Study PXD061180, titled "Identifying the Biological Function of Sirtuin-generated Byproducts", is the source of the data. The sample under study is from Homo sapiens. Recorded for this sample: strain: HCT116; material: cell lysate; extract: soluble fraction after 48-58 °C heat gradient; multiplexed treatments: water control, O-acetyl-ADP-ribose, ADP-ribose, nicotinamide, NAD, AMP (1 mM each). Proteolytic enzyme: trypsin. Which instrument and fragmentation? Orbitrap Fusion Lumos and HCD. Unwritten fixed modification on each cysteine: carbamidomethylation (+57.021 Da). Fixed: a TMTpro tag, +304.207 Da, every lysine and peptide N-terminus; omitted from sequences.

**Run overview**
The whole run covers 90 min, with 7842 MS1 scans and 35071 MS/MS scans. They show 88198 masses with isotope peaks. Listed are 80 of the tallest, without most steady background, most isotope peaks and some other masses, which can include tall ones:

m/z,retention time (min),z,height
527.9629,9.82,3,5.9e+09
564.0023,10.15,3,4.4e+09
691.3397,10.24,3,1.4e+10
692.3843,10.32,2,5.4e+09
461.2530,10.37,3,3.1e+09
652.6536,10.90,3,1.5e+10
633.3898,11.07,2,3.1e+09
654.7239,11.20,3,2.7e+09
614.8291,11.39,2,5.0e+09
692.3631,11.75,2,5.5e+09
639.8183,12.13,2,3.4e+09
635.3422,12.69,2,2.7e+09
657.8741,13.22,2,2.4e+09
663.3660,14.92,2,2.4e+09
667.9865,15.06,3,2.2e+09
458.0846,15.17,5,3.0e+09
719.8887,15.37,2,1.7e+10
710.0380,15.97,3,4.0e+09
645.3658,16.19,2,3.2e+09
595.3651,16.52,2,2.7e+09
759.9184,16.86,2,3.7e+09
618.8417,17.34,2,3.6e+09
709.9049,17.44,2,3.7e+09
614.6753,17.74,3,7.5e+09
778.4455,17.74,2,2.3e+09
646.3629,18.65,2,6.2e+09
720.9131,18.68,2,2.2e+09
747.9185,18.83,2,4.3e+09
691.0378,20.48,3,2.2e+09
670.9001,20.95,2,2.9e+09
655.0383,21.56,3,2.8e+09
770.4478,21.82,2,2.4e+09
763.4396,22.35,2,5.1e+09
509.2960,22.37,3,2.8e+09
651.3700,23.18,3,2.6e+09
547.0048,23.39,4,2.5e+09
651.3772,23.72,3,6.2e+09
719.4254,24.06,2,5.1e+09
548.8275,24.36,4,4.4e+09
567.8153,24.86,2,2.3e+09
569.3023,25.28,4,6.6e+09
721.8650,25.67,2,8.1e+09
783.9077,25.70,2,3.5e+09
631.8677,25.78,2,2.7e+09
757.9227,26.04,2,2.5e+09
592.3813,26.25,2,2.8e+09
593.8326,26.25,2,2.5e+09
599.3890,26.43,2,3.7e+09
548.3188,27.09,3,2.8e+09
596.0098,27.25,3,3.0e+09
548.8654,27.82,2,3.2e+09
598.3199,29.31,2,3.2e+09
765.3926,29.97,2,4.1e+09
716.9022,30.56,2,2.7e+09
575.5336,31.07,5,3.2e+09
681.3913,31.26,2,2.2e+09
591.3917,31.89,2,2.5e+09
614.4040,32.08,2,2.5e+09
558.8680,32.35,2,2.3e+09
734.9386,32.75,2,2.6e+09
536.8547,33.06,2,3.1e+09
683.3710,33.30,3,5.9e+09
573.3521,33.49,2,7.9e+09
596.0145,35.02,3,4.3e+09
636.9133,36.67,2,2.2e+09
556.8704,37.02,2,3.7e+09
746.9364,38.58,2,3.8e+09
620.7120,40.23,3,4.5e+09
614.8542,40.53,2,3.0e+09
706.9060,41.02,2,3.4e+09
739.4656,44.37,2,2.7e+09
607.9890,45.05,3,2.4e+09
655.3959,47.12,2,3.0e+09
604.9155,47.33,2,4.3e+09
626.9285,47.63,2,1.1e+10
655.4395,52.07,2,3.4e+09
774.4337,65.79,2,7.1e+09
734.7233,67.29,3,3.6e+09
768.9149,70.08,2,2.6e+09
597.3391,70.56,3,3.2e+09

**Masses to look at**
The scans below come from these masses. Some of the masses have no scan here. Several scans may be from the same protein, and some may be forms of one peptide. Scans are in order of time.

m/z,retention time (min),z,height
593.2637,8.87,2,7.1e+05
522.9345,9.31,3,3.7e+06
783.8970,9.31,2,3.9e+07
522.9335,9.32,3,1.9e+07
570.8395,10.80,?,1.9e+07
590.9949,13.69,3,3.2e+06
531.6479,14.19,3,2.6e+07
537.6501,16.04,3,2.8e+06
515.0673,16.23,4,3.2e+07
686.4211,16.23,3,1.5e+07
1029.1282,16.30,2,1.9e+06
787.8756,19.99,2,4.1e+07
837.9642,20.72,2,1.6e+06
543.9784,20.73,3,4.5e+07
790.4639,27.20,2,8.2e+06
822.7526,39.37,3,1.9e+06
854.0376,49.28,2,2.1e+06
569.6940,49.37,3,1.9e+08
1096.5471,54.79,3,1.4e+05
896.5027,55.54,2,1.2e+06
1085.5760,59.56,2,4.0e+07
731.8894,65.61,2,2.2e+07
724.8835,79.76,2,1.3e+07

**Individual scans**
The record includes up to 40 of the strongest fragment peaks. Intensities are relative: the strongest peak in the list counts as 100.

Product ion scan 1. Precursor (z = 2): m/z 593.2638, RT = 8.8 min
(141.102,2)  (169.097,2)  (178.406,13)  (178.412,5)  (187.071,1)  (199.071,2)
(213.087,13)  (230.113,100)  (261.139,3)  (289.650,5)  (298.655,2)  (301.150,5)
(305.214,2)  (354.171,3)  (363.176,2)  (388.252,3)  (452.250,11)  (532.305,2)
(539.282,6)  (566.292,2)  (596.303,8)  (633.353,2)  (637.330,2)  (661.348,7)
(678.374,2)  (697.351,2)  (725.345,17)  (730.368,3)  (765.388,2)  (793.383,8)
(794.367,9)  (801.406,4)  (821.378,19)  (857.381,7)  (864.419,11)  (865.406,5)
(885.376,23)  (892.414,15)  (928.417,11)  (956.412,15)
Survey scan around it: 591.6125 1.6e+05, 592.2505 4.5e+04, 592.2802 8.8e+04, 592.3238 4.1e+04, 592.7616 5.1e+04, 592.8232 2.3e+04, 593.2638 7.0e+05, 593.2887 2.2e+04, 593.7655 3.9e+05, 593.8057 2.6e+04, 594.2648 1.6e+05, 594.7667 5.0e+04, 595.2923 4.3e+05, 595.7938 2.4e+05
Peak identities: y2 230.113 | b5 885.376 | b5-CH4SO 821.378 | b4 725.345 | b6 956.412 | b6-CH4SO 892.414 | y2-NH3 213.087 | b1 452.250 | a6 928.417 | b3 596.303 | a5 857.381 | b4-CH4SO 661.348 | b2 539.282 | y3 301.150 | a4 697.351 | int. AP 169.097 | b3-CH4SO 532.305 | int. AP-CO 141.102 | whole tag 305.214 | int. GE 187.071
Sequences that fit:
1. M(+15.99)SGECAPN - 99%

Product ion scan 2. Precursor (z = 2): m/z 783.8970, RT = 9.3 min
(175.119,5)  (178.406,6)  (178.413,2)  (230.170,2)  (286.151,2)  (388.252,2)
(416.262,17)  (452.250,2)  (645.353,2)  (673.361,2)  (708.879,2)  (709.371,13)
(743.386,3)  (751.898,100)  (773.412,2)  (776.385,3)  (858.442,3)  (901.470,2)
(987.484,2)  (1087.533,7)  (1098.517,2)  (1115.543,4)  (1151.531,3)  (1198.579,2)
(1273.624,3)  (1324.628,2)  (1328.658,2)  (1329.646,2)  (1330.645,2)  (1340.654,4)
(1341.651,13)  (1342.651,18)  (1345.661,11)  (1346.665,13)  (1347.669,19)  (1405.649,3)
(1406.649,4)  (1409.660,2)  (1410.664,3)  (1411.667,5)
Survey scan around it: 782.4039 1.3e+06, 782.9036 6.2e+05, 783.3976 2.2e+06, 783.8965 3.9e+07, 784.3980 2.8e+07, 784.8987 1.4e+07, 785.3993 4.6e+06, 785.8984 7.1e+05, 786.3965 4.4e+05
Peak identities: p-CH4SO²⁺ 751.898 | y3 416.262 | b7-CH4SO 1087.533 | y1 175.119 | y9 1115.543 | y7 858.442 | b7 1151.531 | b3-CH4SO 645.353 | y8 987.484 | y9-NH3 1098.517 | b4-CH4SO 773.412 | b5-CH4SO 901.470 | y2-NH3 286.151 | b1 452.250
Sequences that fit:
1. M(+15.99)QEQQADLQR - 90%

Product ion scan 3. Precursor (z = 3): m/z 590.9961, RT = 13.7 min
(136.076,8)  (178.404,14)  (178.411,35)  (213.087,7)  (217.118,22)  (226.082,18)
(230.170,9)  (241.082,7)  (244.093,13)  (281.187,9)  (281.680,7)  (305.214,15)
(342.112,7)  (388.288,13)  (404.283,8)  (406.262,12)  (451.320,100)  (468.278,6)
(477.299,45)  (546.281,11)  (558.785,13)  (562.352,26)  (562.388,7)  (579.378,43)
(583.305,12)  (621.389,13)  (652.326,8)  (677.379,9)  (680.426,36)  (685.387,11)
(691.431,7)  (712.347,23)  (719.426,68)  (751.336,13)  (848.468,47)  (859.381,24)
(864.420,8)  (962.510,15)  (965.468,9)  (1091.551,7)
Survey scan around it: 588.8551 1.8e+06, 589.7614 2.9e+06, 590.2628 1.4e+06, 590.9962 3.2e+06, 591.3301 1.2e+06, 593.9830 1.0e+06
Peak identities: y1 451.320 | b4 719.426 | b5 848.468 | b2 477.299 | y2 579.378 | y3 680.426 | y2-NH3 562.352 | int. EN-H2O 226.082 | whole tag 305.214 | b6 962.510 | int. EN 244.093 | b1 406.262 | y2-NH3²⁺ 281.680 | a4 691.431 | b7 1091.551 | a3 562.388
Sequences that fit:
1. TALEENETQK - 99%

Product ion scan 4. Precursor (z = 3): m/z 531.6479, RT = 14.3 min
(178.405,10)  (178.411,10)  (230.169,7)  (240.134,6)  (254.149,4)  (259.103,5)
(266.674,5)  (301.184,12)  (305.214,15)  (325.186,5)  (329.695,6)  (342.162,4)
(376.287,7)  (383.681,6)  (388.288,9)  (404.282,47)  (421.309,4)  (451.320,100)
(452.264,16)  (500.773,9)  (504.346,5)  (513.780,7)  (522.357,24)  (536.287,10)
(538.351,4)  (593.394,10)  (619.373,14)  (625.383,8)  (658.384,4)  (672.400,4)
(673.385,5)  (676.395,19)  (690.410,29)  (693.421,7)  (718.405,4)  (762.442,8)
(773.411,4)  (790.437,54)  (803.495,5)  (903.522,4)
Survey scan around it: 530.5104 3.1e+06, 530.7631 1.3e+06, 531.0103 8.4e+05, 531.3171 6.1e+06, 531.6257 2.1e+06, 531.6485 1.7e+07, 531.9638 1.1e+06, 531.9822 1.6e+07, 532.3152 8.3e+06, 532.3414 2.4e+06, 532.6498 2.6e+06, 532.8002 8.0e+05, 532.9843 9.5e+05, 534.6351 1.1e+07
Peak identities: y1 451.320 | b5 790.437 | b1 404.282 | y4 690.410 | y2 522.357 | b4 676.395 | whole tag 305.214 | b3 619.373 | y3 593.394 | a5 762.442 | a1 376.287 | a2 504.346 | y5 803.495 | y4-NH3 673.385 | int. SGN 259.103 | b5-NH3 773.411 | y4-H2O 672.400 | b4-H2O 658.384 | b6 903.522
Sequences that fit:
1. VQSGNIN(-17.03)AAK - 90%

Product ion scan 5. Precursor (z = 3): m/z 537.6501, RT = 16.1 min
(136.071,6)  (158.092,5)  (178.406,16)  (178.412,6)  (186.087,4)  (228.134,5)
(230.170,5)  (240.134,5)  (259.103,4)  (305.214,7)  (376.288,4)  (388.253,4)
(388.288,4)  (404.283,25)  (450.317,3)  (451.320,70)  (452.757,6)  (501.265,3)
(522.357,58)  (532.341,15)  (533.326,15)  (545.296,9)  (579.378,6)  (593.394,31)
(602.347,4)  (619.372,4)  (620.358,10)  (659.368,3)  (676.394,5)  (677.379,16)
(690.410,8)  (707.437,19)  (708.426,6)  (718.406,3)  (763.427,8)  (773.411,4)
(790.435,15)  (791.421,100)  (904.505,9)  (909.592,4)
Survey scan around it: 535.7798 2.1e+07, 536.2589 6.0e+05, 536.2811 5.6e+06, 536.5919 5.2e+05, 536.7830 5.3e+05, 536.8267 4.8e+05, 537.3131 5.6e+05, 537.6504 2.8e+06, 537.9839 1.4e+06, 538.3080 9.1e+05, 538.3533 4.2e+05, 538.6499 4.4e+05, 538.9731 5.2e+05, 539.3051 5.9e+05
Compared with scan 4, this peptide measures about 18.01 Da heavier. The peaks in common include that scan's b1, y1, y2 and y3.
Peak identities: b5 791.421 | y1 451.320 | y2 522.357 | y3 593.394 | b1 404.283 | y4 707.437 | b4 677.379 | b2 533.326 | b3 620.358 | b6 904.505 | y4-NH3 690.410 | a5 763.427 | whole tag 305.214 | int. NI 228.134 | int. NA-CO 158.092 | b5-H2O 773.411 | b3-H2O 602.347 | int. NA 186.087 | int. SGN 259.103 | a1 376.288 | b4-H2O 659.368
Sequences that fit:
1. VQ(+0.98)SGNINAAK - 75%
2. VQSGN(+0.98)INAAK - 10%
The site of the modification is ambiguous.

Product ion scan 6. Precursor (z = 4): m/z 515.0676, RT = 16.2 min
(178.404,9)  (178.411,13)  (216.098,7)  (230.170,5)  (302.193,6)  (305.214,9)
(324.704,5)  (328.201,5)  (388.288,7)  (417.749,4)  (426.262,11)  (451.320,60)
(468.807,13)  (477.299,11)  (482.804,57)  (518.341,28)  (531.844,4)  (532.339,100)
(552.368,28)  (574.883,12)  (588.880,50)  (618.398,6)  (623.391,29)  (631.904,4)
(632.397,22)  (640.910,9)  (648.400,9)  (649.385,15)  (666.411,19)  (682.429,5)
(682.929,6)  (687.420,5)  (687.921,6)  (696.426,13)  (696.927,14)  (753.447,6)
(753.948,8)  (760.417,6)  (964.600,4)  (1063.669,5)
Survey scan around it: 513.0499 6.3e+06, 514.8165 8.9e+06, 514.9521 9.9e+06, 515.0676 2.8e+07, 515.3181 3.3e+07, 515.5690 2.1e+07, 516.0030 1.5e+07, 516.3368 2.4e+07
Peak identities: b7²⁺ 532.339 | y1 451.320 | b6²⁺ 482.804 | b8²⁺ 588.880 | b9-H2O²⁺ 623.391 | y2 552.368 | b9²⁺ 632.397 | y3 666.411 | y3-NH3 649.385 | b10²⁺ M+1 696.927 | b10²⁺ 696.426 | b5²⁺ 426.262 | y3-H2O 648.400 | whole tag 305.214 | b11²⁺ M+1 753.948 | int. SQ 216.098 | b11²⁺ 753.447 | b10-H2O²⁺ M+1 687.921 | b3²⁺ 328.201 | b7 1063.669 | b10-H2O²⁺ 687.420 | y3-H2O²⁺ 324.704 | b5-NH3²⁺ 417.749 | b6 964.600
Sequences that fit:
1. GHRPVLVLSQNTK - 99%

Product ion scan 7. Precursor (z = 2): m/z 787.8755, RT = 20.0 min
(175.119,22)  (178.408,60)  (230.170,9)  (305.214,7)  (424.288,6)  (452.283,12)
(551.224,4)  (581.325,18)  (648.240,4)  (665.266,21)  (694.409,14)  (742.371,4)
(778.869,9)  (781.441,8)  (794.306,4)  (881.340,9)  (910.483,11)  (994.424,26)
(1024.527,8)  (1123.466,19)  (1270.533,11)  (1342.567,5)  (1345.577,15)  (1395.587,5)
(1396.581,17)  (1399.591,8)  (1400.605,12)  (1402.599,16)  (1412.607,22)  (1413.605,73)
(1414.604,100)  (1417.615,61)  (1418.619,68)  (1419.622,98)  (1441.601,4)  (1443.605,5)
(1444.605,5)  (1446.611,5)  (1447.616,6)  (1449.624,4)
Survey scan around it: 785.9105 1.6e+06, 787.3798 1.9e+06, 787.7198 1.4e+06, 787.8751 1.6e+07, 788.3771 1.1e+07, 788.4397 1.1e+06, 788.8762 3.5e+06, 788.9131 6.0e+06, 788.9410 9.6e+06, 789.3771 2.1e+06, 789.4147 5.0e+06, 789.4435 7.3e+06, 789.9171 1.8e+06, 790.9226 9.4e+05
Peak identities: y8 994.424 | y1 175.119 | y5 665.266 | y9 1123.466 | b2 581.325 | b3 694.409 | b1 452.283 | b5 910.483 | p-H2O²⁺ 778.869 | y7 881.340 | b4 781.441 | b6 1024.527 | whole tag 305.214 | a1 424.288 | y5-NH3 648.240 | y4 551.224 | y6 794.306
Sequences that fit:
1. FELSENCSER - 99%

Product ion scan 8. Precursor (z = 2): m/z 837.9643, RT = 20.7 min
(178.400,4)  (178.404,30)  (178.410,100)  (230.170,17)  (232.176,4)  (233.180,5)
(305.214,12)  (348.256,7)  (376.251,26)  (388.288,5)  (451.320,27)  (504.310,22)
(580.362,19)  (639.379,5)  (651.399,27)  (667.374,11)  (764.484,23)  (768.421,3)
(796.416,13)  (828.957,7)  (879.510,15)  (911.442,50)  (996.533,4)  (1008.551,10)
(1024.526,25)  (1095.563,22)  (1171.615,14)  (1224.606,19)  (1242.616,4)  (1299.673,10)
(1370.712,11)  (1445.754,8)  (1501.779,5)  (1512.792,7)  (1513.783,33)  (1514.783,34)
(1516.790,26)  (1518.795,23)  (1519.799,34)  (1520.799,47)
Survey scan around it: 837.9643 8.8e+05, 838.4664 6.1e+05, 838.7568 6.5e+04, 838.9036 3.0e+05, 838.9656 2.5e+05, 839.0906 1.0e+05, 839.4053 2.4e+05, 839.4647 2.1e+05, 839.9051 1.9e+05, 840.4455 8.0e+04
Peak identities: b5 911.442 | y1 451.320 | y3 651.399 | b1 376.251 | b6 1024.526 | y4 764.484 | b7 1095.563 | b2 504.310 | b8 1224.606 | y2 580.362 | y5 879.510 | y7 1171.615 | b4 796.416 | whole tag 305.214 | b3 667.374 | y6 1008.551 | y8 1299.673 | p-H2O²⁺ 828.957 | a1 348.256 | a3 639.379 | a6 996.533 | a4 768.421
Sequences that fit:
1. AQYEDIAQ(+0.98)K - 99%

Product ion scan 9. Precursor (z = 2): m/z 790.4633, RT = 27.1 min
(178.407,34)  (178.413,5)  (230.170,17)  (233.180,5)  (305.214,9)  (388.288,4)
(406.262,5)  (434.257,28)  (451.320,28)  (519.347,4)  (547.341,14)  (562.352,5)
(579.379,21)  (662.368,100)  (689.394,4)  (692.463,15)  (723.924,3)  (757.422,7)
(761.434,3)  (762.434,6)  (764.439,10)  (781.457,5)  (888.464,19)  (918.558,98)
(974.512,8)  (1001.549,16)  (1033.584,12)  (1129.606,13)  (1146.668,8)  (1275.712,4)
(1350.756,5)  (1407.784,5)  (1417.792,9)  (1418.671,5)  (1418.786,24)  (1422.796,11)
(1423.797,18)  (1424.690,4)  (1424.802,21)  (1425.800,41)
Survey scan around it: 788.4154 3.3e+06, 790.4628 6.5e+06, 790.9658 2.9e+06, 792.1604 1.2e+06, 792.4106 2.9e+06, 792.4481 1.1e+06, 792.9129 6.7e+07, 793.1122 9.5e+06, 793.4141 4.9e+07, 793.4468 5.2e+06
Peak identities: b3 662.368 | y5 918.558 | b1 434.257 | y1 451.320 | y2 579.379 | b5 888.464 | b6 1001.549 | y3 692.463 | b2 547.341 | b7 1129.606 | y6 1033.584 | whole tag 305.214 | y7 1146.668 | y2-NH3 562.352 | a1 406.262 | p-H2O²⁺ 781.457 | a2 519.347
Sequences that fit:
1. EIDPEIQK - 80%
2. ELDPEIQK - 20%
The sequence fits with Ile and with Leu.

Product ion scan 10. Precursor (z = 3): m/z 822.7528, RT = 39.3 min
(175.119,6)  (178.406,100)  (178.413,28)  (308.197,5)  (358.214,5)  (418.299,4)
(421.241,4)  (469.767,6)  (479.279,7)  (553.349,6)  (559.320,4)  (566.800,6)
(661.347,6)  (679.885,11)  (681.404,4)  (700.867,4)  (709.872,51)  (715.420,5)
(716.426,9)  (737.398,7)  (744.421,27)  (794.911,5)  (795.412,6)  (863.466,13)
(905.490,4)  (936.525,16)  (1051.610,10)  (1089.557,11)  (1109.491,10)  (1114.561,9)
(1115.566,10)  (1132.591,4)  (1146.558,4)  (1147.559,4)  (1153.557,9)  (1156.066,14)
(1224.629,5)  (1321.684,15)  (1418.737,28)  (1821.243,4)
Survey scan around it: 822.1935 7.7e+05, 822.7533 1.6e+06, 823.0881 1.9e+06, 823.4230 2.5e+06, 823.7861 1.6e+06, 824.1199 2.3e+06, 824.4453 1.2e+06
Peak identities: b8 1109.491 | y10-NH3 M+1 1115.566 | y10-NH3 1114.561 | y1 175.119 | y6²⁺ 358.214 | y6 715.420 | y5 559.320 | b19²⁺ 1146.558
Sequences that fit:
1. AAETSDDDLIPFGDRPTVSR - 60%

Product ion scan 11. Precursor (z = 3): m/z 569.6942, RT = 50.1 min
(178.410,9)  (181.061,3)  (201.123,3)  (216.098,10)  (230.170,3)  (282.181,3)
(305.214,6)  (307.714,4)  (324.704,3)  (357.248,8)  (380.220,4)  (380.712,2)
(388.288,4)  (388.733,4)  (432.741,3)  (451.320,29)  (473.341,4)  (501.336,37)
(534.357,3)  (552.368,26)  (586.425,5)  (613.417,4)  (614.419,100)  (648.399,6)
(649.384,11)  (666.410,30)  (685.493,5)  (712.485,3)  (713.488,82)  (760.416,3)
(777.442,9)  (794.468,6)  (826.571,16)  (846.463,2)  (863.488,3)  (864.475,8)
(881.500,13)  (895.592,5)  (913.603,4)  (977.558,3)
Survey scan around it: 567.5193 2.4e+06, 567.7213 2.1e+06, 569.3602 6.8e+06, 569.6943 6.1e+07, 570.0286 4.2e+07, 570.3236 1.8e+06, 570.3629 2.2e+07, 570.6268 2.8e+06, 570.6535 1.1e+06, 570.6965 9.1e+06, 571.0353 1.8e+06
Compared with scan 6, the neutral mass is about 350.18 Da lighter. The peaks in common include scan 6's y1, y2 and y3. Shifted by that mass: that scan's b6 to 614.419 (b3 here), b7 to 713.488 (b4 here).
Peak identities: b3 614.419 | b4 713.488 | b2 501.336 | y3 666.410 | y1 451.320 | y2 552.368 | b5 826.571 | y5 881.500 | y3-NH3 649.384 | int. SQ 216.098 | y4-NH3 777.442 | y5-NH3 864.475 | whole tag 305.214 | y3-H2O 648.399 | y4 794.468 | a3 586.425 | a4 685.493 | b6-H2O 895.592 | b6 913.603 | a2 473.341 | y4-H2O²⁺ 388.733 | y2-H2O 534.357 | y5-H2O 863.488 | int. LS 201.123 | y5-NH3²⁺ 432.741 | y6-NH3 977.558 | y3-H2O²⁺ 324.704
Sequences that fit:
1. PVLVLSQNTK - 99%

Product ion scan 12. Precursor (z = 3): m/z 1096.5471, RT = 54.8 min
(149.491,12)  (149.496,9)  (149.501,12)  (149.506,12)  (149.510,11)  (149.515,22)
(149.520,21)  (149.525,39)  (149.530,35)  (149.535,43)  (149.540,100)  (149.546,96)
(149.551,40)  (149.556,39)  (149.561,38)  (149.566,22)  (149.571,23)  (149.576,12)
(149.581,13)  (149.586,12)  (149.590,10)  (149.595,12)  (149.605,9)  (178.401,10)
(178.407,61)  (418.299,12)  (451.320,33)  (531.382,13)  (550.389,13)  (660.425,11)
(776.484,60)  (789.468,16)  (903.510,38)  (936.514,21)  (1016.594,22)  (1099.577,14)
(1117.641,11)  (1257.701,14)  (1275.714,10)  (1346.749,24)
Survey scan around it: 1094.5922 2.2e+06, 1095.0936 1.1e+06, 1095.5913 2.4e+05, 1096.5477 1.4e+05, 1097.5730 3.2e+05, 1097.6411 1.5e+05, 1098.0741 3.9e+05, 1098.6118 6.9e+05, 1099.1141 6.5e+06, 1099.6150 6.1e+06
Peak identities: y4 776.484 | b5 903.510 | y1 451.320 | b10 1346.749 | b6 1016.594 | y5 936.514 | b4 789.468 | b9-H2O 1257.701 | y6 1099.577 | y2 550.389 | b2 531.382 | b1 418.299 | b3 660.425 | b7 1117.641 | b9 1275.714
Sequences that fit:
1. IIEENITSAAPSNDQDGEYCPEVK - 99%

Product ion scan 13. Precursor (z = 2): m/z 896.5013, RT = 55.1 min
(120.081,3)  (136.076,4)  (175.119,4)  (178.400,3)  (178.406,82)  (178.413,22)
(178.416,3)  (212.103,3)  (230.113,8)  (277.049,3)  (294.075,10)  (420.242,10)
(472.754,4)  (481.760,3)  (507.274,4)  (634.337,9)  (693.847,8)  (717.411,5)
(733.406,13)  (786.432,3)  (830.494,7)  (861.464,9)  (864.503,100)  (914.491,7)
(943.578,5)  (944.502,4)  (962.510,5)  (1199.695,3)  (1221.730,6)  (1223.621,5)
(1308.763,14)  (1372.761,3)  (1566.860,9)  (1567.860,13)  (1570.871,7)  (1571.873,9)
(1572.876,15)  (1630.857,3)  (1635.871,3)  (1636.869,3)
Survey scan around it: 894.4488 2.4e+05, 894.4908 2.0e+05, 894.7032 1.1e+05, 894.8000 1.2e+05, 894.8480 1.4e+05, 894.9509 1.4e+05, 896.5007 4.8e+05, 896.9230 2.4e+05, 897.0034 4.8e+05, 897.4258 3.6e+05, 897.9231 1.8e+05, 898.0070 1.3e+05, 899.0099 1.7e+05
Peak identities: p-CH4SO²⁺ 864.503 | y12-CH4SO 1308.763 | b1 420.242 | b5 830.494 | y11-CH4SO 1221.730 | y8 962.510 | b6 943.578 | b4 717.411 | y1 175.119 | y8-H2O²⁺ 472.754 | y8-H2O 944.502 | b2 507.274 | y8²⁺ 481.760 | y12 1372.761 | b8 1199.695
Sequences that fit:
1. DSPLLLQQISAM(+15.99)R - 90%

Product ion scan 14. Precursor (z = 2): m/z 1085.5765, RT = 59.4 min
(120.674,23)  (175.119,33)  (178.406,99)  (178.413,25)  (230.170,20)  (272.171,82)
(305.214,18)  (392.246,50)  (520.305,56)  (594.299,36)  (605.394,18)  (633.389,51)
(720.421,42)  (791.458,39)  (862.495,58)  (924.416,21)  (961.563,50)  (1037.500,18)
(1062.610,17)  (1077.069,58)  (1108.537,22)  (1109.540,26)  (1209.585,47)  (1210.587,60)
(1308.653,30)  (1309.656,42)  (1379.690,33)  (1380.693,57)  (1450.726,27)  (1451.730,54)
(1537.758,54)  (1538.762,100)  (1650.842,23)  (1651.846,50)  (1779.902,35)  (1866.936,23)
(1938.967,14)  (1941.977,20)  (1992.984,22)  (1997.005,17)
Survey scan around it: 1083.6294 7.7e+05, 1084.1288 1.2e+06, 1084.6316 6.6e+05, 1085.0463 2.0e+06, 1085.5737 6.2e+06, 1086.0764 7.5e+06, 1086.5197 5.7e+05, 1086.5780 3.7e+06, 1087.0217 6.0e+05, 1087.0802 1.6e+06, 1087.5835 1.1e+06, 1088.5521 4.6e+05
Peak identities: y15 M+1 1538.762 | y11 M+1 1210.587 | p-NH3²⁺ 1077.069 | b6 862.495 | b2 520.305 | y15 1537.758 | b3 633.389 | b7 961.563 | b1 392.246 | y11 1209.585 | b4 720.421 | y12 M+1 1309.656 | b5 791.458 | y5 594.299 | y13 1379.690 | y1 175.119 | y12 1308.653 | y14 1450.726 | y10 M+1 1109.540 | y16 1650.842 | y10 1108.537 | y8 924.416 | whole tag 305.214 | a3 605.394 | y9 1037.500 | b8 1062.610
Sequences that fit:
1. SQLSAAVTALNSESNFAR - 99%

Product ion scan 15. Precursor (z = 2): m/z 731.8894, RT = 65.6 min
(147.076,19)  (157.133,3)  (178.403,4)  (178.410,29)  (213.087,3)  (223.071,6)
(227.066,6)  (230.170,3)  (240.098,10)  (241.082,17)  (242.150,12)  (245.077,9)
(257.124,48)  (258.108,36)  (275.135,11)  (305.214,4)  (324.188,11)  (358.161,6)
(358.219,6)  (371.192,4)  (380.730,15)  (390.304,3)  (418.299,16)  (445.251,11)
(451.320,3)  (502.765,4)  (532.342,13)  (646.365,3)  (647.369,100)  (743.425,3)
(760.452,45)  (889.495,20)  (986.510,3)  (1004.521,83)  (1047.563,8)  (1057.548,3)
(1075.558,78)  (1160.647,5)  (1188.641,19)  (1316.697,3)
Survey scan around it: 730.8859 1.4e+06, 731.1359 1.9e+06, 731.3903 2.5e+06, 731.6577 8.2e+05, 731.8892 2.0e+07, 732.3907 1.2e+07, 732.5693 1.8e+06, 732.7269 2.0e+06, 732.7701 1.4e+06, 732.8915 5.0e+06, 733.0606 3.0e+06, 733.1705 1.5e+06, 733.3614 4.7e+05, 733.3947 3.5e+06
Peak identities: b3 647.369 | b6 1004.521 | b7 1075.558 | y2-H2O 257.124 | b4 760.452 | y2-NH3 258.108 | b5 889.495 | y1 147.076 | b8 1188.641 | b1 418.299 | b2 532.342 | int. LQ 242.150 | y2 275.135 | int. ED 245.077 | a7 1047.563 | int. ED-H2O 227.066 | int. DLE 358.161 | a8 1160.647 | whole tag 305.214 | y3-NH3 371.192 | a1 390.304 | b9 1316.697 | b6-H2O 986.510 | b4-NH3 743.425 | b7-H2O 1057.548
Sequences that fit:
1. LNDLEDALQQ - 99%

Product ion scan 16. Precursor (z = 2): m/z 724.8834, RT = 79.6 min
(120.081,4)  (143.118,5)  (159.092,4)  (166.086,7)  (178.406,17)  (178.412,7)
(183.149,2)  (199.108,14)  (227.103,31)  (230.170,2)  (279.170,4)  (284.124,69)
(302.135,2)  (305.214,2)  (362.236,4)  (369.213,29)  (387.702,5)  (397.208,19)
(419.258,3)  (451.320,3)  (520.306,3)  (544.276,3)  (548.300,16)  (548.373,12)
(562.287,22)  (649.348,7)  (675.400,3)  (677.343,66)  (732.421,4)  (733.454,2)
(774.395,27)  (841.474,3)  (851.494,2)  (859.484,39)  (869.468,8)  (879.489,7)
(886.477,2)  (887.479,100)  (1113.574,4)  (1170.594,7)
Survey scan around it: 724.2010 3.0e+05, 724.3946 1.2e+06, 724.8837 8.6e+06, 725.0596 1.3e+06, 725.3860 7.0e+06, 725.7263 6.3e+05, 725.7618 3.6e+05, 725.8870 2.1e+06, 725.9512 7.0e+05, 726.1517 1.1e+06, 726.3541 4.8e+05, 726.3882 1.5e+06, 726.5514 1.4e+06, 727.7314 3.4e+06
Peak identities: b6 887.479 | int. PEG 284.124 | b4 677.343 | a6 859.484 | int. EP 227.103 | b5 774.395 | y5 562.287 | int. LPEG 397.208 | b3 548.300 | int. EP-CO 199.108 | b6-H2O 869.468 | b9 1170.594 | a4 649.348 | y1 166.086 | F immonium 120.081 | b8 1113.574 | y2 279.170 | b1 362.236 | a3 520.306 | b2 419.258 | y5-H2O 544.276 | whole tag 305.214
Sequences that fit:
1. GGEEPLPEGLF - 99%

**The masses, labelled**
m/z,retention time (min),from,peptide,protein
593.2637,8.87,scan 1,M(+15.99)SGECAPN,"KRT1 (or a close relative), a contaminant"
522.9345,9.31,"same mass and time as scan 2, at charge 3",M(+15.99)QEQQADLQR,DCTN1
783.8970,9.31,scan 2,M(+15.99)QEQQADLQR,DCTN1
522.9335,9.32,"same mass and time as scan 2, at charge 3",M(+15.99)QEQQADLQR,DCTN1
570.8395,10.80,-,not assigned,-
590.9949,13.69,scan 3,TALEENETQK,MRPS23
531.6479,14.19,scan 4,VQSGNIN(-17.03)AAK,CCT3
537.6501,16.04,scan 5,VQ(+0.98)SGNINAAK (site uncertain),CCT3
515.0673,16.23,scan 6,GHRPVLVLSQNTK,CCT3
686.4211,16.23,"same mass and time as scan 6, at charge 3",GHRPVLVLSQNTK,CCT3
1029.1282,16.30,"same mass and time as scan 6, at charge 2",GHRPVLVLSQNTK,CCT3
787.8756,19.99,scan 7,FELSENCSER,DCTN1
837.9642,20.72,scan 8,AQYEDIAQ(+0.98)K,"KRT1 (or a close relative), a contaminant"
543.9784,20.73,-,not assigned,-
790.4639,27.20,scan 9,EIDPEIQK (I or L uncertain),"KRT1 (or a close relative), a contaminant"
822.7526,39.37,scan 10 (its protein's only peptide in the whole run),AAETSDDDLIPFGDRPTVSR (uncertain),"RC3H1, if the peptide is right (rests on one peptide)"
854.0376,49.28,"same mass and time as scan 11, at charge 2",PVLVLSQNTK,CCT3
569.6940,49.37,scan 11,PVLVLSQNTK,CCT3
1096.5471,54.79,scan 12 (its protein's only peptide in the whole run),IIEENITSAAPSNDQDGEYCPEVK,SRPK2 (rests on one peptide)
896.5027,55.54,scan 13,DSPLLLQQISAM(+15.99)R,DCTN1
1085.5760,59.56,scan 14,SQLSAAVTALNSESNFAR,CS
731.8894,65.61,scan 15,LNDLEDALQQ,"KRT1 (or a close relative), a contaminant"
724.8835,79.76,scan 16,GGEEPLPEGLF,CS

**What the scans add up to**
- Scans 1, 8, 9 and 15: 4 peptides of Keratin, type II cytoskeletal 1 (KRT1, P04264), a common contaminant. These scans cover residues 168-175, 356-364, 444-453 and 493-500 of its 644 residues. 1 of the peptides could also come from a close relative.
- Scans 2, 7 and 13: 3 peptides of Dynactin subunit 1 (DCTN1, Q14203). These scans cover residues 265-274, 630-639 and 1089-1101 of its 1278 residues.
- Scans 4, 5, 6 and 11: 3 peptides of T-complex protein 1 subunit gamma (CCT3, P49368). These scans cover residues 3-15 and 22-31 of its 545 residues.
- Scans 14 and 16: 2 peptides of Citrate synthase, mitochondrial (CS, O75390). These scans cover residues 110-120 and 166-183 of its 466 residues.